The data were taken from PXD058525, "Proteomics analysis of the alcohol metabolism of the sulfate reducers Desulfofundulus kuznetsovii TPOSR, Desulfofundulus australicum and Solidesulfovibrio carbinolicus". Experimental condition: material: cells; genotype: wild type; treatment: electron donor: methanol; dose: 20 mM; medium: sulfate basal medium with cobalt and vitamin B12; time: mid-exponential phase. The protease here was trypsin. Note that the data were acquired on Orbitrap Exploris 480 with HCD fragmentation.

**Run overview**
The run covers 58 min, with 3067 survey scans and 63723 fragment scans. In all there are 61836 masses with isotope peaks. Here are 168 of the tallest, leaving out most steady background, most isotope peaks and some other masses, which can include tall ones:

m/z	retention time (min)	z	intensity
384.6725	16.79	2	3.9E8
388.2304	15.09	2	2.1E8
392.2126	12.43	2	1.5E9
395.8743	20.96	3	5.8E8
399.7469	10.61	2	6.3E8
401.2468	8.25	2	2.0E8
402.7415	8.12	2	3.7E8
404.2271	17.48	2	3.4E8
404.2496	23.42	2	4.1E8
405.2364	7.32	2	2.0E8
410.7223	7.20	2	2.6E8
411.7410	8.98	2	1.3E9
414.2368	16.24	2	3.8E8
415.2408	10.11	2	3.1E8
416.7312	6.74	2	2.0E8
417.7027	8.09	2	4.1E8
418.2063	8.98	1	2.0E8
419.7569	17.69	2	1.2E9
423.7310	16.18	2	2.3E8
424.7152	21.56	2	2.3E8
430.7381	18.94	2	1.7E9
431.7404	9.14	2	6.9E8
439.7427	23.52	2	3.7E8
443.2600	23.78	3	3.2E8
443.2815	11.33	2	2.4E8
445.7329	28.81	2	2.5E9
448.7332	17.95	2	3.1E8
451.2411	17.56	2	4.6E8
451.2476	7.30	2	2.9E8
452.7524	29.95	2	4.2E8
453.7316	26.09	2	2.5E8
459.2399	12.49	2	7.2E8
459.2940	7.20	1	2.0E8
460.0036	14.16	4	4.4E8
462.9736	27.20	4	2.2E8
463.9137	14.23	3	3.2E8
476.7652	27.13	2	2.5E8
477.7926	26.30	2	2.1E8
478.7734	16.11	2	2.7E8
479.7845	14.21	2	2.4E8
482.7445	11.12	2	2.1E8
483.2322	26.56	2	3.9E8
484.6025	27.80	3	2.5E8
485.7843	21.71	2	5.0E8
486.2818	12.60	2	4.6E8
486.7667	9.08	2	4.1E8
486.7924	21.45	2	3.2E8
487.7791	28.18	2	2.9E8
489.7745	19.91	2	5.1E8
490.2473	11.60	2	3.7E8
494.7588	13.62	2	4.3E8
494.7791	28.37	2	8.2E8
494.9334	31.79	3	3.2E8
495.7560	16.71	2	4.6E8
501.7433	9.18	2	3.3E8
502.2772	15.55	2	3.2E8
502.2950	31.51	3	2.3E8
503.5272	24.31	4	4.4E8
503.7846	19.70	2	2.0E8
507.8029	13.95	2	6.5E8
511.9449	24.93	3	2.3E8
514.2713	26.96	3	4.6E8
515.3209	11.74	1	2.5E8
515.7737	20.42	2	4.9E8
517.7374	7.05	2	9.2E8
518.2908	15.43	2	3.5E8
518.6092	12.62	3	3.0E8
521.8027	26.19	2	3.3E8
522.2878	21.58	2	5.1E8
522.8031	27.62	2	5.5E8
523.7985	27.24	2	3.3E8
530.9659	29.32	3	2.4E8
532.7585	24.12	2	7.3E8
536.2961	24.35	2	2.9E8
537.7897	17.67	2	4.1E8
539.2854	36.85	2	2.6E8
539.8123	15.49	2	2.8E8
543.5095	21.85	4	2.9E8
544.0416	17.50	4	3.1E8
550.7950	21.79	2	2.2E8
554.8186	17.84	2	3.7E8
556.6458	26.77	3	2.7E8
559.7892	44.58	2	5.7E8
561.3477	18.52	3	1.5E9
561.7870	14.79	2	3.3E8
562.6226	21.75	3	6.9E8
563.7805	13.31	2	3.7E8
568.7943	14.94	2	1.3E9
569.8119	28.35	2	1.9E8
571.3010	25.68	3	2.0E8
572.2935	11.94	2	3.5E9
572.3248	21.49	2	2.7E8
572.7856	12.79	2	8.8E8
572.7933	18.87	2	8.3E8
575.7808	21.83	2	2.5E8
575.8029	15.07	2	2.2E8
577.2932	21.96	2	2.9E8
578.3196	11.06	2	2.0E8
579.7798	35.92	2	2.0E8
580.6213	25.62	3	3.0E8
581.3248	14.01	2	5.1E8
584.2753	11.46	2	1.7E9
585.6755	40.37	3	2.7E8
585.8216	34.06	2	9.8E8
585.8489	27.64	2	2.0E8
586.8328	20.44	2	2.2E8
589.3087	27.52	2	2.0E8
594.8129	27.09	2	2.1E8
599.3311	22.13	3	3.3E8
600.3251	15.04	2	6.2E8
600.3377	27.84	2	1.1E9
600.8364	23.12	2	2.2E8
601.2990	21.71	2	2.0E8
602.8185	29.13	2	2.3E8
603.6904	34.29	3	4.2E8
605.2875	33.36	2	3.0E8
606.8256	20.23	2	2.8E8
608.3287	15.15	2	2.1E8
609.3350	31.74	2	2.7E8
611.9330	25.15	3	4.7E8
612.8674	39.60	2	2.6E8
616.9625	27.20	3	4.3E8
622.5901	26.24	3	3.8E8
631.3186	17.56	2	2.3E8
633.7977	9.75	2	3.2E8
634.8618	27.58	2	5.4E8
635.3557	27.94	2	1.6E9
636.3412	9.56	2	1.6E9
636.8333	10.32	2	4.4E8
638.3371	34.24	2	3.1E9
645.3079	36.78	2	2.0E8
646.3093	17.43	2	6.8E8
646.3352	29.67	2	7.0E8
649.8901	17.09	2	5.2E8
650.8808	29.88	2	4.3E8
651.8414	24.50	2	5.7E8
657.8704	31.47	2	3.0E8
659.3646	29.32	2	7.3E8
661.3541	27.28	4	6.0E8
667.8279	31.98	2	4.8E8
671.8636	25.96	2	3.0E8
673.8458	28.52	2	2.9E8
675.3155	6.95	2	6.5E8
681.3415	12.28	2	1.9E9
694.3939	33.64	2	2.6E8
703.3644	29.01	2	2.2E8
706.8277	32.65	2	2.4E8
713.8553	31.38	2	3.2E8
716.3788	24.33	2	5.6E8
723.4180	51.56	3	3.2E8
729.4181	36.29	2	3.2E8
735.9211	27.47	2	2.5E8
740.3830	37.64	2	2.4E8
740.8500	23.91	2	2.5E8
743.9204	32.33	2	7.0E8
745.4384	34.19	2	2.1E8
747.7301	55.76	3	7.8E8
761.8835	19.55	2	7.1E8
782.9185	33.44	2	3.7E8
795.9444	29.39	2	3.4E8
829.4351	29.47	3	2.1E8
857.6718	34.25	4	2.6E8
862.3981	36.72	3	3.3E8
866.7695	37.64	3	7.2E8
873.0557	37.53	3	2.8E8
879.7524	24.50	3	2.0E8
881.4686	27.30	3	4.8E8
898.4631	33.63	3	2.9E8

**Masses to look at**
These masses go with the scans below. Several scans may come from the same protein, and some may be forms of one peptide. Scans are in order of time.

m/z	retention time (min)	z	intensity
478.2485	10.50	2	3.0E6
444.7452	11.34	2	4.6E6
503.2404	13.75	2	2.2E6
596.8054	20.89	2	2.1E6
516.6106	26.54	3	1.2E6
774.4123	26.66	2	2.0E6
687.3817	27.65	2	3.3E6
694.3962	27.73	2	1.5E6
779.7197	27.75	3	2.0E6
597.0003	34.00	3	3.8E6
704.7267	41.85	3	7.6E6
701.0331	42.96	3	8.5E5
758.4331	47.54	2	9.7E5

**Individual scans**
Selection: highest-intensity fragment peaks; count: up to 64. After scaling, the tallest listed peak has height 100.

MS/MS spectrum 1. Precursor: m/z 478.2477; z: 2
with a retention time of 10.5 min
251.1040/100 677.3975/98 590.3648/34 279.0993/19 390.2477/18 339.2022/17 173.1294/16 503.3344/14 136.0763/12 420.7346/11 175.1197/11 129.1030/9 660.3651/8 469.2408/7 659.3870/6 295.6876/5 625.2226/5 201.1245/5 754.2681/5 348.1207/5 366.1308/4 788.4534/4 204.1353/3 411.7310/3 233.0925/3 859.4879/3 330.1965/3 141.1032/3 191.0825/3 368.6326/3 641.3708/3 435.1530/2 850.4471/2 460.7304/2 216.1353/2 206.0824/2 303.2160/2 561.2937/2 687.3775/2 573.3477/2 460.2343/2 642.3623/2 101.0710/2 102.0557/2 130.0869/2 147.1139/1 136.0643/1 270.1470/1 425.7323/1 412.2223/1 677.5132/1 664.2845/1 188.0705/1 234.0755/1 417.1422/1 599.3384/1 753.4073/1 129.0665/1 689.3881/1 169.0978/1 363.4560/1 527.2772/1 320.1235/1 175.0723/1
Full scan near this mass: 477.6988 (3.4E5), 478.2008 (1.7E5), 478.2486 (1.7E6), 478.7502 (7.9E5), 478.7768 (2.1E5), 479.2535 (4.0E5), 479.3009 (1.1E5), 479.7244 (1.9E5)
Fragment assignments: 175.1197: y1 +R, 303.2160: y2 +K, 390.2477: y3 +S, 503.3344: y4 +I, 590.3648: y5 +S, 295.6876: y5++, 677.3975: y6 +S, 339.2022: y6++, 420.7346: y7++ +Y, 279.0993: b2 +DY, 366.1308: b3 +S, 659.3870: y6-H2O, 660.3651: y6-NH3, 330.1965: y6-H2O++, 411.7310: y7-H2O++, 412.2223: y7-NH3++, 348.1207: b3-H2O, 435.1530: b4-H2O, 251.1040: a2, 469.2408: precursor-H2O++, 173.1294: int. SI-CO, 175.0723: int. SS, 201.1245: int. SI, 216.1353: int. SK, 136.0763: Y immonium
Best match: DYSSISKR
ID confidence: confident
Source protein: Hydrophobe/amphiphile efflux-1 family RND transporter (C3Y92_13040, A0A4P6HPS4, Solidesulfovibrio carbinolicus)

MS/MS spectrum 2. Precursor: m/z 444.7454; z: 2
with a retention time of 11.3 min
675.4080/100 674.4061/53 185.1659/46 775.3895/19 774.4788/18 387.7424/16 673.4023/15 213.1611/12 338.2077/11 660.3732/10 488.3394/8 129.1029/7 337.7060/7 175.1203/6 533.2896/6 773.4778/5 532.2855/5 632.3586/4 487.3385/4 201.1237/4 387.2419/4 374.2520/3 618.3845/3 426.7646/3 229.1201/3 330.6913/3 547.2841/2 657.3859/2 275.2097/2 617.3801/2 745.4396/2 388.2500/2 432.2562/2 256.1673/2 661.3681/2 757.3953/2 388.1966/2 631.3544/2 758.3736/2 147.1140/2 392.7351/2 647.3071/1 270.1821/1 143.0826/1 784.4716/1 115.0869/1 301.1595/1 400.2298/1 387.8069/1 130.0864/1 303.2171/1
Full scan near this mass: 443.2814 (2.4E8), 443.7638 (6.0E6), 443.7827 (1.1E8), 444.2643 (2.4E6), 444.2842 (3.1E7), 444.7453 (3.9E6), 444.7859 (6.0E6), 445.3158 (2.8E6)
Fragment assignments: 147.1140: y1 +K, 432.2562: y3 +RE, 547.2841: y4 +D, 660.3732: y5 +L, 330.6913: y5++, 775.3895: y6 +D, 388.1966: y6++, 229.1201: b2 +ID, 129.1029: y1-H2O, 130.0864: y1-NH3, 757.3953: y6-H2O, 758.3736: y6-NH3, 201.1237: a2
Best match: IDLDREK
ID confidence: likely
Source protein: Hydrophobe/amphiphile efflux-1 family RND transporter (C3Y92_13040, A0A4P6HPS4, Solidesulfovibrio carbinolicus), if the peptide is right
Likely interfering peptide: LVGEIAKR, charge 2, m/z 443.28; its peaks: 175.1203: y1, 213.1611: b2, 270.1821: b3, 303.2171: y2, 374.2520: y3, 487.3385: y4, 673.4023: y6

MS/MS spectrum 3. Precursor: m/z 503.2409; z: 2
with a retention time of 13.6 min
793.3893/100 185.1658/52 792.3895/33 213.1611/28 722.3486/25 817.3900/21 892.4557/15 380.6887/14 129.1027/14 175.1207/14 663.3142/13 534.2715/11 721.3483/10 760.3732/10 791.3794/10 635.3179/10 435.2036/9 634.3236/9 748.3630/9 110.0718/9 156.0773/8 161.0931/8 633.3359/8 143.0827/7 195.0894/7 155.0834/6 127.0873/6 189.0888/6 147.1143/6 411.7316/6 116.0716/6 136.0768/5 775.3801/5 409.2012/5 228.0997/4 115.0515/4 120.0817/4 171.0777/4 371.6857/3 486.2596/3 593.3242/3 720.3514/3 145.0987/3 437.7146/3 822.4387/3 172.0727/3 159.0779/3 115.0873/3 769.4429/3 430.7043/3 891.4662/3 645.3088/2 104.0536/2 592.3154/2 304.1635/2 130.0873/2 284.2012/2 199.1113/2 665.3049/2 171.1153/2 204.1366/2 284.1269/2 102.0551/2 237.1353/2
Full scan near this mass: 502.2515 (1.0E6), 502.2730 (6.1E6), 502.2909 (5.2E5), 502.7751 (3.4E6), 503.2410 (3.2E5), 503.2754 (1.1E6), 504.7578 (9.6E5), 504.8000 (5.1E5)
Fragment assignments: 175.1207: y1 +R, 304.1635: y2 +E, 435.2036: y3 +M, 534.2715: y4 +V, 663.3142: y5 +E, 760.3732: y6 +P, 380.6887: y6++, 817.3900: y7 +G, 409.2012: y7++, 189.0888: b2 +ST, 645.3088: y5-H2O, 371.6857: y6-H2O++, 171.0777: b2-H2O, 228.0997: b3-H2O, 161.0931: a2, 284.1269: int. GPE, 102.0551: E immonium, 104.0536: M immonium
Best match: STGPEVMER
ID confidence: confident
Source protein: Hydrophobe/amphiphile efflux-1 family RND transporter (C3Y92_13040, A0A4P6HPS4, Solidesulfovibrio carbinolicus)

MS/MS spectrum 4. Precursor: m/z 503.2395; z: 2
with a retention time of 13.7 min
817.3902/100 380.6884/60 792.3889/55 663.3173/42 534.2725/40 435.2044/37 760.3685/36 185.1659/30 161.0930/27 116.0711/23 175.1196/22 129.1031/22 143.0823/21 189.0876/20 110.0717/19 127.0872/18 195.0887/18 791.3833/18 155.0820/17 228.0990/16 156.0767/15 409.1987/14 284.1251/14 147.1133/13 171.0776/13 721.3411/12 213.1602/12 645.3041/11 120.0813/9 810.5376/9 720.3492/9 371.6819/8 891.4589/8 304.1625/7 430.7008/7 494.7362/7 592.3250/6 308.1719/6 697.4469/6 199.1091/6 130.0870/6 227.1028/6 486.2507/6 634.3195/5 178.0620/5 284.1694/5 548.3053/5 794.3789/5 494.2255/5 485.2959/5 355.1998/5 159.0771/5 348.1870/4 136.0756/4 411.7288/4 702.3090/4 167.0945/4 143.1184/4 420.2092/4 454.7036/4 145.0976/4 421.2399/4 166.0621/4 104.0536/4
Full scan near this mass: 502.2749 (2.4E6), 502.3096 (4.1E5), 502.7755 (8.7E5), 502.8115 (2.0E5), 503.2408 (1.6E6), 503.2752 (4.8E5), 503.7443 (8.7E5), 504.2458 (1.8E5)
The same precursor as scan 3 and at about the same time. Recurring here: scan 3's y2, y3, y4, y5, y6, y6++, y7 and y7++.
Fragment assignments: 175.1196: y1 +R, 304.1625: y2 +E, 435.2044: y3 +M, 534.2725: y4 +V, 663.3173: y5 +E, 760.3685: y6 +P, 380.6884: y6++, 817.3902: y7 +G, 409.1987: y7++, 189.0876: b2 +ST, 702.3090: b7, 645.3041: y5-H2O, 371.6819: y6-H2O++, 171.0776: b2-H2O, 228.0990: b3-H2O, 161.0930: a2, 127.0872: int. GP-CO, 155.0820: int. GP, 159.0771: int. TG, 199.1091: int. PE-CO, 227.1028: int. PE, 284.1251: int. GPE, 104.0536: M immonium
Best match: STGPEVMER
ID confidence: confident
Source protein: Hydrophobe/amphiphile efflux-1 family RND transporter (C3Y92_13040, A0A4P6HPS4, Solidesulfovibrio carbinolicus)

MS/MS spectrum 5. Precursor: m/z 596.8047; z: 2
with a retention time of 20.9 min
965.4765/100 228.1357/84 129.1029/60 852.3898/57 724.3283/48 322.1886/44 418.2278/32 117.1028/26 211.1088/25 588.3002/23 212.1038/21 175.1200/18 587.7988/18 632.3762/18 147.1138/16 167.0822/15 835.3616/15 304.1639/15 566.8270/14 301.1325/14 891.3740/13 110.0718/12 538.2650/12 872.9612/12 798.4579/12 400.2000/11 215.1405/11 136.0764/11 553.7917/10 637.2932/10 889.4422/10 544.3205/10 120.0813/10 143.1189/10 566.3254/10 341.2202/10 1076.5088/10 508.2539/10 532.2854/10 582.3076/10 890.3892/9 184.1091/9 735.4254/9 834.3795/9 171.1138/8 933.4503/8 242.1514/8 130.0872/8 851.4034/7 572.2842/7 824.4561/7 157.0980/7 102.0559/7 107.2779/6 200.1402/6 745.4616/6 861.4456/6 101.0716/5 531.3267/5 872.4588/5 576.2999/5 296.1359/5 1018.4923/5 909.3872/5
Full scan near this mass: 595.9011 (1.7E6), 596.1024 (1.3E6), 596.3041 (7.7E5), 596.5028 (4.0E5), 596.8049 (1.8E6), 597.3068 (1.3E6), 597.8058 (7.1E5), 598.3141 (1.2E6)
Fragment assignments: 175.1200: y1 +R, 322.1886: y2 +F, 508.2539: y4 +AD, 637.2932: y5 +E, 724.3283: y6 +S, 852.3898: y7 +Q, 965.4765: y8 +I, 228.1357: b2 +VQ, 341.2202: b3 +I, 1018.4923: b9, 834.3795: y7-H2O, 835.3616: y7-NH3, 1076.5088: y9-NH3, 538.2650: y9-H2O++, 211.1088: b2-NH3, 200.1402: a2, 587.7988: precursor-H2O++, 242.1514: int. QI, 101.0716: Q immonium, 102.0559: E immonium, 120.0813: F immonium, 588.3002: precursor-H2O++ M+1
Best match: VQIQSEADFR
ID confidence: confident
Source protein: Hydrophobe/amphiphile efflux-1 family RND transporter (C3Y92_13040, A0A4P6HPS4, Solidesulfovibrio carbinolicus)

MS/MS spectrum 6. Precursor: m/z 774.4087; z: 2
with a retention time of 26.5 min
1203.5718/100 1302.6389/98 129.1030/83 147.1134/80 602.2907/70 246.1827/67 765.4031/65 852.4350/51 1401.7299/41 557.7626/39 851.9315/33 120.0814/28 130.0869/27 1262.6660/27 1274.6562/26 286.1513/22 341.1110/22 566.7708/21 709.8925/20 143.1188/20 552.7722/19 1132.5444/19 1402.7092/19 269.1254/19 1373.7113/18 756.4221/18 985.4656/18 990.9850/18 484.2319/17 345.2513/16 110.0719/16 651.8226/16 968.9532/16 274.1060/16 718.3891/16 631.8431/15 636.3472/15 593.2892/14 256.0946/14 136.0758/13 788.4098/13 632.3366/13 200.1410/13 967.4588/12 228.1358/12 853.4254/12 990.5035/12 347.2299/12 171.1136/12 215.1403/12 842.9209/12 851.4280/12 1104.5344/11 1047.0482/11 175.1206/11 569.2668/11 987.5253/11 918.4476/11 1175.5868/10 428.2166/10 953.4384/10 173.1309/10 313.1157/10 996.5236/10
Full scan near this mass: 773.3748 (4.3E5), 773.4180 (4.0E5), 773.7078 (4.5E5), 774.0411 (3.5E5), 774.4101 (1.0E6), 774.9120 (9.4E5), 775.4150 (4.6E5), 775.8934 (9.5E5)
Fragment assignments: 147.1134: y1 +K, 246.1827: y2 +V, 345.2513: y3 +V, 1262.6660: y12, 631.8431: y12++, 709.8925: y13++ +R, 286.1513: b2 +ER, 569.2668: b5 +PGE, 985.4656: b9, 1132.5444: b10 +F, 566.7708: b10++, 1203.5718: b11 +A, 602.2907: b11++, 1302.6389: b12 +V, 651.8226: b12++, 129.1030: y1-H2O, 130.0869: y1-NH3, 1401.7299: y13-NH3, 269.1254: b2-NH3, 967.4588: b9-H2O, 484.2319: b9-H2O++, 557.7626: b10-H2O++, 593.2892: b11-H2O++, 1104.5344: a10, 765.4031: precursor-H2O++, 143.1188: int. AV-CO, 171.1136: int. AV, 120.0814: F immonium
Best match: ERPGEELSSFAVVK
ID confidence: confident
Source protein: Hydrophobe/amphiphile efflux-1 family RND transporter (C3Y92_13040, A0A4P6HPS4, Solidesulfovibrio carbinolicus)

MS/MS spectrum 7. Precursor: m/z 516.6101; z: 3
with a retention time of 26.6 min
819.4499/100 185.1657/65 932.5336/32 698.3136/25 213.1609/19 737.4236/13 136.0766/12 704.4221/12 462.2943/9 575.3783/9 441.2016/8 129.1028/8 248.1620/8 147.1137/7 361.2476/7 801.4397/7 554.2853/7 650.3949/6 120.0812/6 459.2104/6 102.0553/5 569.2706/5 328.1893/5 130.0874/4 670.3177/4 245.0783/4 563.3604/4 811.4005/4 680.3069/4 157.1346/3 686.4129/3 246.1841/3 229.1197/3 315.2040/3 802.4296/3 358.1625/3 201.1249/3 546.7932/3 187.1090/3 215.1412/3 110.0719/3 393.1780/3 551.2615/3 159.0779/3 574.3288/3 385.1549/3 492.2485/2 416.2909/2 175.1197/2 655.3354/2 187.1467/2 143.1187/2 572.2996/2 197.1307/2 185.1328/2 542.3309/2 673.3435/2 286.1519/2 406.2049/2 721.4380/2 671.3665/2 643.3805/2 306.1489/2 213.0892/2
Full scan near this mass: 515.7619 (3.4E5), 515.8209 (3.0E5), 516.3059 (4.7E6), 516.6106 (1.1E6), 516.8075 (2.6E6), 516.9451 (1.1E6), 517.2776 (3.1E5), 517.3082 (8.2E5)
Same neutral mass as scan 6, in a different charge state and at about the same time. Recurring here: scan 6's b2, b5, y1 and y2.
Fragment assignments: 147.1137: y1 +K, 246.1841: y2 +V, 416.2909: y4 +AV, 563.3604: y5 +F, 650.3949: y6 +S, 737.4236: y7 +S, 286.1519: b2 +ER, 569.2706: b5 +PGE, 698.3136: b6 +E, 811.4005: b7 +L, 406.2049: b7++, 129.1028: y1-H2O, 130.0874: y1-NH3, 551.2615: b5-H2O, 680.3069: b6-H2O, 441.2016: b8-NH3++, 102.0553: a1, 670.3177: a6, 306.1489: int. SFA, 393.1780: int. SSFA, 459.2104: int. EELS, 120.0812: F immonium
Best match: ERPGEELSSFAVVK
ID confidence: confident
Source protein: Hydrophobe/amphiphile efflux-1 family RND transporter (C3Y92_13040, A0A4P6HPS4, Solidesulfovibrio carbinolicus)
Likely interfering peptide: VLDELTLTK, charge 2, m/z 516.31; its peaks: 213.1609: b2, 248.1620: y2, 328.1893: b3, 361.2476: y3, 462.2943: y4, 575.3783: y5, 671.3665: b6, 704.4221: y6, 819.4499: y7, 932.5336: y8

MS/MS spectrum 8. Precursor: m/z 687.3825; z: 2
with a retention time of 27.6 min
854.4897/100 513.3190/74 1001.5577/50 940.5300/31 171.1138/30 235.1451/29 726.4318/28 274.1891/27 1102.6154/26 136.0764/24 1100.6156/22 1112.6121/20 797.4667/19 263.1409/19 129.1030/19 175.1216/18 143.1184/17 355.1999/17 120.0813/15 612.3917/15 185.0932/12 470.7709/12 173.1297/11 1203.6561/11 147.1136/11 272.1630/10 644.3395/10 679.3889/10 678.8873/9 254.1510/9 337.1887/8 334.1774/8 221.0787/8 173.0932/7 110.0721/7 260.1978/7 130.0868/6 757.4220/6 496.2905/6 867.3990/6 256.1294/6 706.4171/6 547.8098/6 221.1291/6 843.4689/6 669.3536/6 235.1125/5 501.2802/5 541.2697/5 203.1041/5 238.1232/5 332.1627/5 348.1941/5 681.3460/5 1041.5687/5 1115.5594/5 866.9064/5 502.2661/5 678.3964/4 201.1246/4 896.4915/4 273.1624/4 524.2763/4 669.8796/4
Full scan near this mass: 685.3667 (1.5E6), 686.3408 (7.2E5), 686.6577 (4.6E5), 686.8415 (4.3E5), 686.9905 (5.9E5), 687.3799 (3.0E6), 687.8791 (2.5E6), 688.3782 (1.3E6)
Fragment assignments: 175.1216: y1 +R, 513.3190: y4 +PQL, 612.3917: y5 +V, 726.4318: y6 +N, 797.4667: y7 +A, 854.4897: y8 +G, 1001.5577: y9 +F, 501.2802: y9++, 1102.6154: y10 +T, 1203.6561: y11 +T, 171.1138: b2 +VA, 272.1630: b3 +T, 496.2905: y4-NH3, 254.1510: b3-H2O, 355.1999: b4-H2O, 502.2661: b5-H2O, 143.1184: a2, 173.0932: int. AT, 185.0932: int. TT-H2O, 203.1041: int. TT, 120.0813: F immonium
Best match: VATTFGANVPQLR
ID confidence: confident
Source protein: Hydrophobe/amphiphile efflux-1 family RND transporter (C3Y92_13040, A0A4P6HPS4, Solidesulfovibrio carbinolicus)
Likely interfering peptide: YVATPHGIFELK, charge 2, m/z 687.88; its peaks: 147.1136: y1, 260.1978: y2, 263.1409: b2, 334.1774: b3, 706.4171: y6, 940.5300: y8, 1112.6121: y10, 1115.5594: b10

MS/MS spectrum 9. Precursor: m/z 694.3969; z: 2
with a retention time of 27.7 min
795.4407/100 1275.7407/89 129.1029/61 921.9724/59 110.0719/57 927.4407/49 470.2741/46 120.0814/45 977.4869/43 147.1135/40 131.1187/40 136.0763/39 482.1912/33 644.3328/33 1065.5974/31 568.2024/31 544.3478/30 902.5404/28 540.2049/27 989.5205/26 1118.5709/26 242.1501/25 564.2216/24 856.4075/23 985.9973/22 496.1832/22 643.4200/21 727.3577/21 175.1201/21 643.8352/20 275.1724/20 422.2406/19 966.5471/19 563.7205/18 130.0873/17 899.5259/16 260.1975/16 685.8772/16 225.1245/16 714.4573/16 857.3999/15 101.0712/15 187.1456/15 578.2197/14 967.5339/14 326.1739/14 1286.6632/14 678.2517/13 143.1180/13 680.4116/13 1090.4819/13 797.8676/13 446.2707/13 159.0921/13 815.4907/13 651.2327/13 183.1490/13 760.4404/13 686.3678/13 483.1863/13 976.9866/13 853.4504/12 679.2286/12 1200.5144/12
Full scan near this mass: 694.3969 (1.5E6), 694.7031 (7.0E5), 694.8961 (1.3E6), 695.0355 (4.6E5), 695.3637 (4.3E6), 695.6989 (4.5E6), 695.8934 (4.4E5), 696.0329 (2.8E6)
Fragment assignments: 147.1135: y1 +K, 275.1724: y3 +GA, 422.2406: y4 +F, 1118.5709: y12, 853.4504: b9, 966.5471: b10 +I, 129.1029: y1-H2O, 130.0873: y1-NH3, 685.8772: precursor-NH3++, 120.0814: F immonium
Best match: RLPGVGDASIFGAK
ID confidence: probable
Source protein: Hydrophobe/amphiphile efflux-1 family RND transporter (C3Y92_13040, A0A4P6HPS4, Solidesulfovibrio carbinolicus)
Likely interfering peptide: IQDEEGHPLYSTAVGQVLK, charge 3, m/z 695.36; its peaks: 242.1501: b2, 260.1975: y2, 544.3478: y5, 643.4200: y6, 714.4573: y7, 1065.5974: y10, 1275.7407: y12

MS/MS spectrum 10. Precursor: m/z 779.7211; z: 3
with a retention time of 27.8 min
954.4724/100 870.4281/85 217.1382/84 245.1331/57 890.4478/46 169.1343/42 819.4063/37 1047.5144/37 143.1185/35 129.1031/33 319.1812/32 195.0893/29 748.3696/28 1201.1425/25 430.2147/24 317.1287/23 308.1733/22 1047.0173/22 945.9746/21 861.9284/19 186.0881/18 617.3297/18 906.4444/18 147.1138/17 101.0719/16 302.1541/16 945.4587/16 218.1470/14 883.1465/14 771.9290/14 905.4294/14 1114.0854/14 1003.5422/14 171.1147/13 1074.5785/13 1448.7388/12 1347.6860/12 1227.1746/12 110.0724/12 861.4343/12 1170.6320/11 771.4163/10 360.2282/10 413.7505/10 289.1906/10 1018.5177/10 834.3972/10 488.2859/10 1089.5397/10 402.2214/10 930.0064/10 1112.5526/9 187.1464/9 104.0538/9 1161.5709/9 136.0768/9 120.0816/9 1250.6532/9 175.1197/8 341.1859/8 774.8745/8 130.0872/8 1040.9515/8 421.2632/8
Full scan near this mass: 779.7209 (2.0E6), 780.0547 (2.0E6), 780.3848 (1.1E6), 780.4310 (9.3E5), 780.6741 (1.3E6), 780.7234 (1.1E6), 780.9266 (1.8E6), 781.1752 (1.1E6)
Fragment assignments: 147.1138: y1 +K, 218.1470: y2 +A, 289.1906: y3 +A, 360.2282: y4 +A, 488.2859: y5 +Q, 617.3297: y6 +E, 748.3696: y7 +M, 819.4063: y8 +A, 890.4478: y9 +A, 1003.5422: y10 +L, 1074.5785: y11 +A, 870.4281: y18++, 954.4724: y20++ +PA, 1018.5177: y21++ +Q, 1047.0173: y22++ +G, 245.1331: b2 +IM, 302.1541: b3 +G, 430.2147: b4 +Q, 129.1031: y1-H2O, 130.0872: y1-NH3, 861.4343: y18-H2O++, 945.4587: y20-H2O++, 217.1382: a2, 402.2214: a4, 186.0881: int. GQ, 195.0893: int. GH, 317.1287: int. MGQ, 101.0719: Q immonium, 104.0538: M immonium, 110.0724: H immonium, 861.9284: y18-H2O++ M+1, 1047.5144: y22++ M+1
Best match: IMGQPAPGHTSGEALAAMEQAAAK
ID confidence: confident
Source protein: Hydrophobe/amphiphile efflux-1 family RND transporter (C3Y92_13040, A0A4P6HPS4, Solidesulfovibrio carbinolicus)

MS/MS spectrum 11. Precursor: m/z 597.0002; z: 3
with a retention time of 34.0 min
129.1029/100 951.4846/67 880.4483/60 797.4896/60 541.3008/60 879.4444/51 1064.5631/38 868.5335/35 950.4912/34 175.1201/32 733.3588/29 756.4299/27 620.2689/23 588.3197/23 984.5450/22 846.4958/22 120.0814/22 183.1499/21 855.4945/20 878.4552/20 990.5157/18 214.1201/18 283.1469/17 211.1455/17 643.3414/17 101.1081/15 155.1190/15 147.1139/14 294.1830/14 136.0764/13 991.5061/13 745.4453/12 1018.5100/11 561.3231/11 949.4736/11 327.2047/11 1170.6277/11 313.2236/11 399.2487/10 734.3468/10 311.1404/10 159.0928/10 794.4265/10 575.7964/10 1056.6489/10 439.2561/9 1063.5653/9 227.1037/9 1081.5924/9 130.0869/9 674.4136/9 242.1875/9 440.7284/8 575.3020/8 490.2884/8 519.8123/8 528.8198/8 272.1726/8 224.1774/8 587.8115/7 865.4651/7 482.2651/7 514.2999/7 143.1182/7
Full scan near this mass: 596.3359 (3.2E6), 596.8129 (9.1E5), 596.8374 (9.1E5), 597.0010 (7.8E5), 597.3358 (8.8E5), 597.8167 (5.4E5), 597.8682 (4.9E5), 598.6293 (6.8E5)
Fragment assignments: 147.1139: y1 +K, 490.2884: y4 +TIE, 561.3231: y5 +A, 674.4136: y6 +L, 745.4453: y7 +A, 846.4958: y8 +T, 1056.6489: y10 +PL, 528.8198: y10++, 620.2689: b6, 733.3588: b7 +I, 129.1029: y1-H2O, 130.0869: y1-NH3, 519.8123: y10-H2O++, 101.1081: K immonium
Best match: SSKGEMIPLTALATIEK
ID confidence: probable
Source protein: Hydrophobe/amphiphile efflux-1 family RND transporter (C3Y92_13040, A0A4P6HPS4, Solidesulfovibrio carbinolicus)
Likely interfering peptide: AAAIAPVLAELR, charge 2, m/z 597.87; its peaks: 175.1201: y1, 214.1201: b3, 327.2047: b4, 797.4896: y7, 868.5335: y8

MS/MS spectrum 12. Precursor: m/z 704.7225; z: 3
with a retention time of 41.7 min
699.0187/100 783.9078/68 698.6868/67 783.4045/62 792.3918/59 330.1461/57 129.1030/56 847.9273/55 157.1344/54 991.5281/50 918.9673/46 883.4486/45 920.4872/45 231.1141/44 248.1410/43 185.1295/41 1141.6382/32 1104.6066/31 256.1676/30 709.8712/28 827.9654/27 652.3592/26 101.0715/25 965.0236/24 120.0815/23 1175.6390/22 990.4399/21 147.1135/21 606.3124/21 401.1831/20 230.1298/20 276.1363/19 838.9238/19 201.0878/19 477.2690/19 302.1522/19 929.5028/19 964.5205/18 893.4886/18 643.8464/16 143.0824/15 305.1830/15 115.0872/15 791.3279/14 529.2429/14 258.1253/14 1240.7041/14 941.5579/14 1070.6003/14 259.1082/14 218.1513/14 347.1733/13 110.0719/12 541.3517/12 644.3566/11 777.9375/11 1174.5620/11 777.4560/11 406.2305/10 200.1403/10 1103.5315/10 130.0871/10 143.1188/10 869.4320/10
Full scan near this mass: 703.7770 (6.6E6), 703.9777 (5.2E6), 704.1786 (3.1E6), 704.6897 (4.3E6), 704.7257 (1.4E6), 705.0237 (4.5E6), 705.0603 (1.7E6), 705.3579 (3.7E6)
Fragment assignments: 541.3517: y5, 941.5579: y9, 1070.6003: y10 +E, 1141.6382: y11 +A, 1240.7041: y12 +V, 827.9654: y16++, 893.4886: y17++ +M, 964.5205: y19++ +AA, 185.1295: b2 +AL, 256.1676: b3 +A, 920.4872: y18-NH3++, 157.1344: a2, 965.0236: y19++ M+1
Best match: ALAAMTEALVAEASKNPVLGR
ID confidence: probable
Source protein: Hydrophobe/amphiphile efflux-1 family RND transporter (C3Y92_13040, A0A4P6HPS4, Solidesulfovibrio carbinolicus)

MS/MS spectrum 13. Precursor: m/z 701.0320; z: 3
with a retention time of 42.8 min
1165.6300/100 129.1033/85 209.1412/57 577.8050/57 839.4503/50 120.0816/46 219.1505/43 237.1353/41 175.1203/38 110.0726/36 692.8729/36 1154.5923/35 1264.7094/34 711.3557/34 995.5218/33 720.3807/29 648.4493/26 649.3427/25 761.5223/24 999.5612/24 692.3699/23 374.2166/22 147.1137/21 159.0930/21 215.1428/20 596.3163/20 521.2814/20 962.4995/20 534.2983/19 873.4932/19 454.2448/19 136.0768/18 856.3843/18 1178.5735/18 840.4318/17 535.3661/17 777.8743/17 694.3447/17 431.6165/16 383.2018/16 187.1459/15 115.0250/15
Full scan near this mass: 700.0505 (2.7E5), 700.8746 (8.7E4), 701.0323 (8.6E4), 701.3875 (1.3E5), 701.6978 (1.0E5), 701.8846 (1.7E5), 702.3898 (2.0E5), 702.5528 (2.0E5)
Fragment assignments: 175.1203: y1 +R, 374.2166: y4 +AAG, 521.2814: y5 +F, 649.3427: y6 +Q, 720.3807: y7 +A, 962.4995: y9 +QN, 1178.5735: y11 +SE, 215.1428: b2 +LT, 187.1459: a2, 120.0816: F immonium
Best match: LTPADVAAAISEQNAQFAAGR
ID confidence: probable
Source protein: Hydrophobe/amphiphile efflux-1 family RND transporter (C3Y92_13040, A0A4P6HPS4, Solidesulfovibrio carbinolicus)

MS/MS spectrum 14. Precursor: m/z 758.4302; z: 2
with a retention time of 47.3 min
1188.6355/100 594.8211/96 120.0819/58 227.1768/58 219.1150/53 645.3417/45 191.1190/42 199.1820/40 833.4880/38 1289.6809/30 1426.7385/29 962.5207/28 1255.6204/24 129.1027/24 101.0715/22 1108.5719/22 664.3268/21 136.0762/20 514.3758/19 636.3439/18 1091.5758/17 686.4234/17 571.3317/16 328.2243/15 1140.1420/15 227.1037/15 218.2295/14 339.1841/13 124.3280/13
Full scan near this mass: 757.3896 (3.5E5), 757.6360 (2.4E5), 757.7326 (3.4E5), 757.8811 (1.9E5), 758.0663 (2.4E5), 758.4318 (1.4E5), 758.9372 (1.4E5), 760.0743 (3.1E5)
Fragment assignments: 514.3758: y4, 686.4234: y6 +GD, 833.4880: y7 +F, 962.5207: y8 +E, 1091.5758: y9 +E, 1188.6355: y10 +P, 594.8211: y10++, 1289.6809: y11 +T, 645.3417: y11++, 227.1768: b2 +LL, 328.2243: b3 +T, 636.3439: y11-H2O++, 199.1820: a2, 227.1037: int. PE, 120.0819: F immonium
Best match: LLTPEEFGDIILR
ID confidence: confident
Source protein: Hydrophobe/amphiphile efflux-1 family RND transporter (C3Y92_13040, A0A4P6HPS4, Solidesulfovibrio carbinolicus)

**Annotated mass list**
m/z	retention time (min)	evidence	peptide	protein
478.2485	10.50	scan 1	DYSSISKR	Hydrophobe/amphiphile efflux-1 family RND transporter (A0A4P6HPS4)
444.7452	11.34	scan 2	IDLDREK (uncertain)	Hydrophobe/amphiphile efflux-1 family RND transporter (A0A4P6HPS4), if the peptide is right
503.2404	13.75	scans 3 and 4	STGPEVMER	Hydrophobe/amphiphile efflux-1 family RND transporter (A0A4P6HPS4)
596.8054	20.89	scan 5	VQIQSEADFR	Hydrophobe/amphiphile efflux-1 family RND transporter (A0A4P6HPS4)
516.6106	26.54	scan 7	ERPGEELSSFAVVK	Hydrophobe/amphiphile efflux-1 family RND transporter (A0A4P6HPS4)
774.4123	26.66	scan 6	ERPGEELSSFAVVK	Hydrophobe/amphiphile efflux-1 family RND transporter (A0A4P6HPS4)
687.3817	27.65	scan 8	VATTFGANVPQLR	Hydrophobe/amphiphile efflux-1 family RND transporter (A0A4P6HPS4)
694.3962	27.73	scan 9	RLPGVGDASIFGAK	Hydrophobe/amphiphile efflux-1 family RND transporter (A0A4P6HPS4)
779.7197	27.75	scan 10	IMGQPAPGHTSGEALAAMEQAAAK	Hydrophobe/amphiphile efflux-1 family RND transporter (A0A4P6HPS4)
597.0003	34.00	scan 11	SSKGEMIPLTALATIEK	Hydrophobe/amphiphile efflux-1 family RND transporter (A0A4P6HPS4)
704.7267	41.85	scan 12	ALAAMTEALVAEASKNPVLGR	Hydrophobe/amphiphile efflux-1 family RND transporter (A0A4P6HPS4)
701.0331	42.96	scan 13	LTPADVAAAISEQNAQFAAGR	Hydrophobe/amphiphile efflux-1 family RND transporter (A0A4P6HPS4)
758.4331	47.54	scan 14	LLTPEEFGDIILR	Hydrophobe/amphiphile efflux-1 family RND transporter (A0A4P6HPS4)

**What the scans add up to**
- Scans 1, 3, 4, 5, 6, 7, 8, 9, 10, 11, 12, 13 and 14: 11 peptides of Hydrophobe/amphiphile efflux-1 family RND transporter (C3Y92_13040, A0A4P6HPS4, Solidesulfovibrio carbinolicus). These scans cover residues 169-182, 200-220, 244-256, 278-285, 635-648, 693-726, 769-778, 791-816 and 825-848 of its 1049 residues. Scan 2 may belong here too.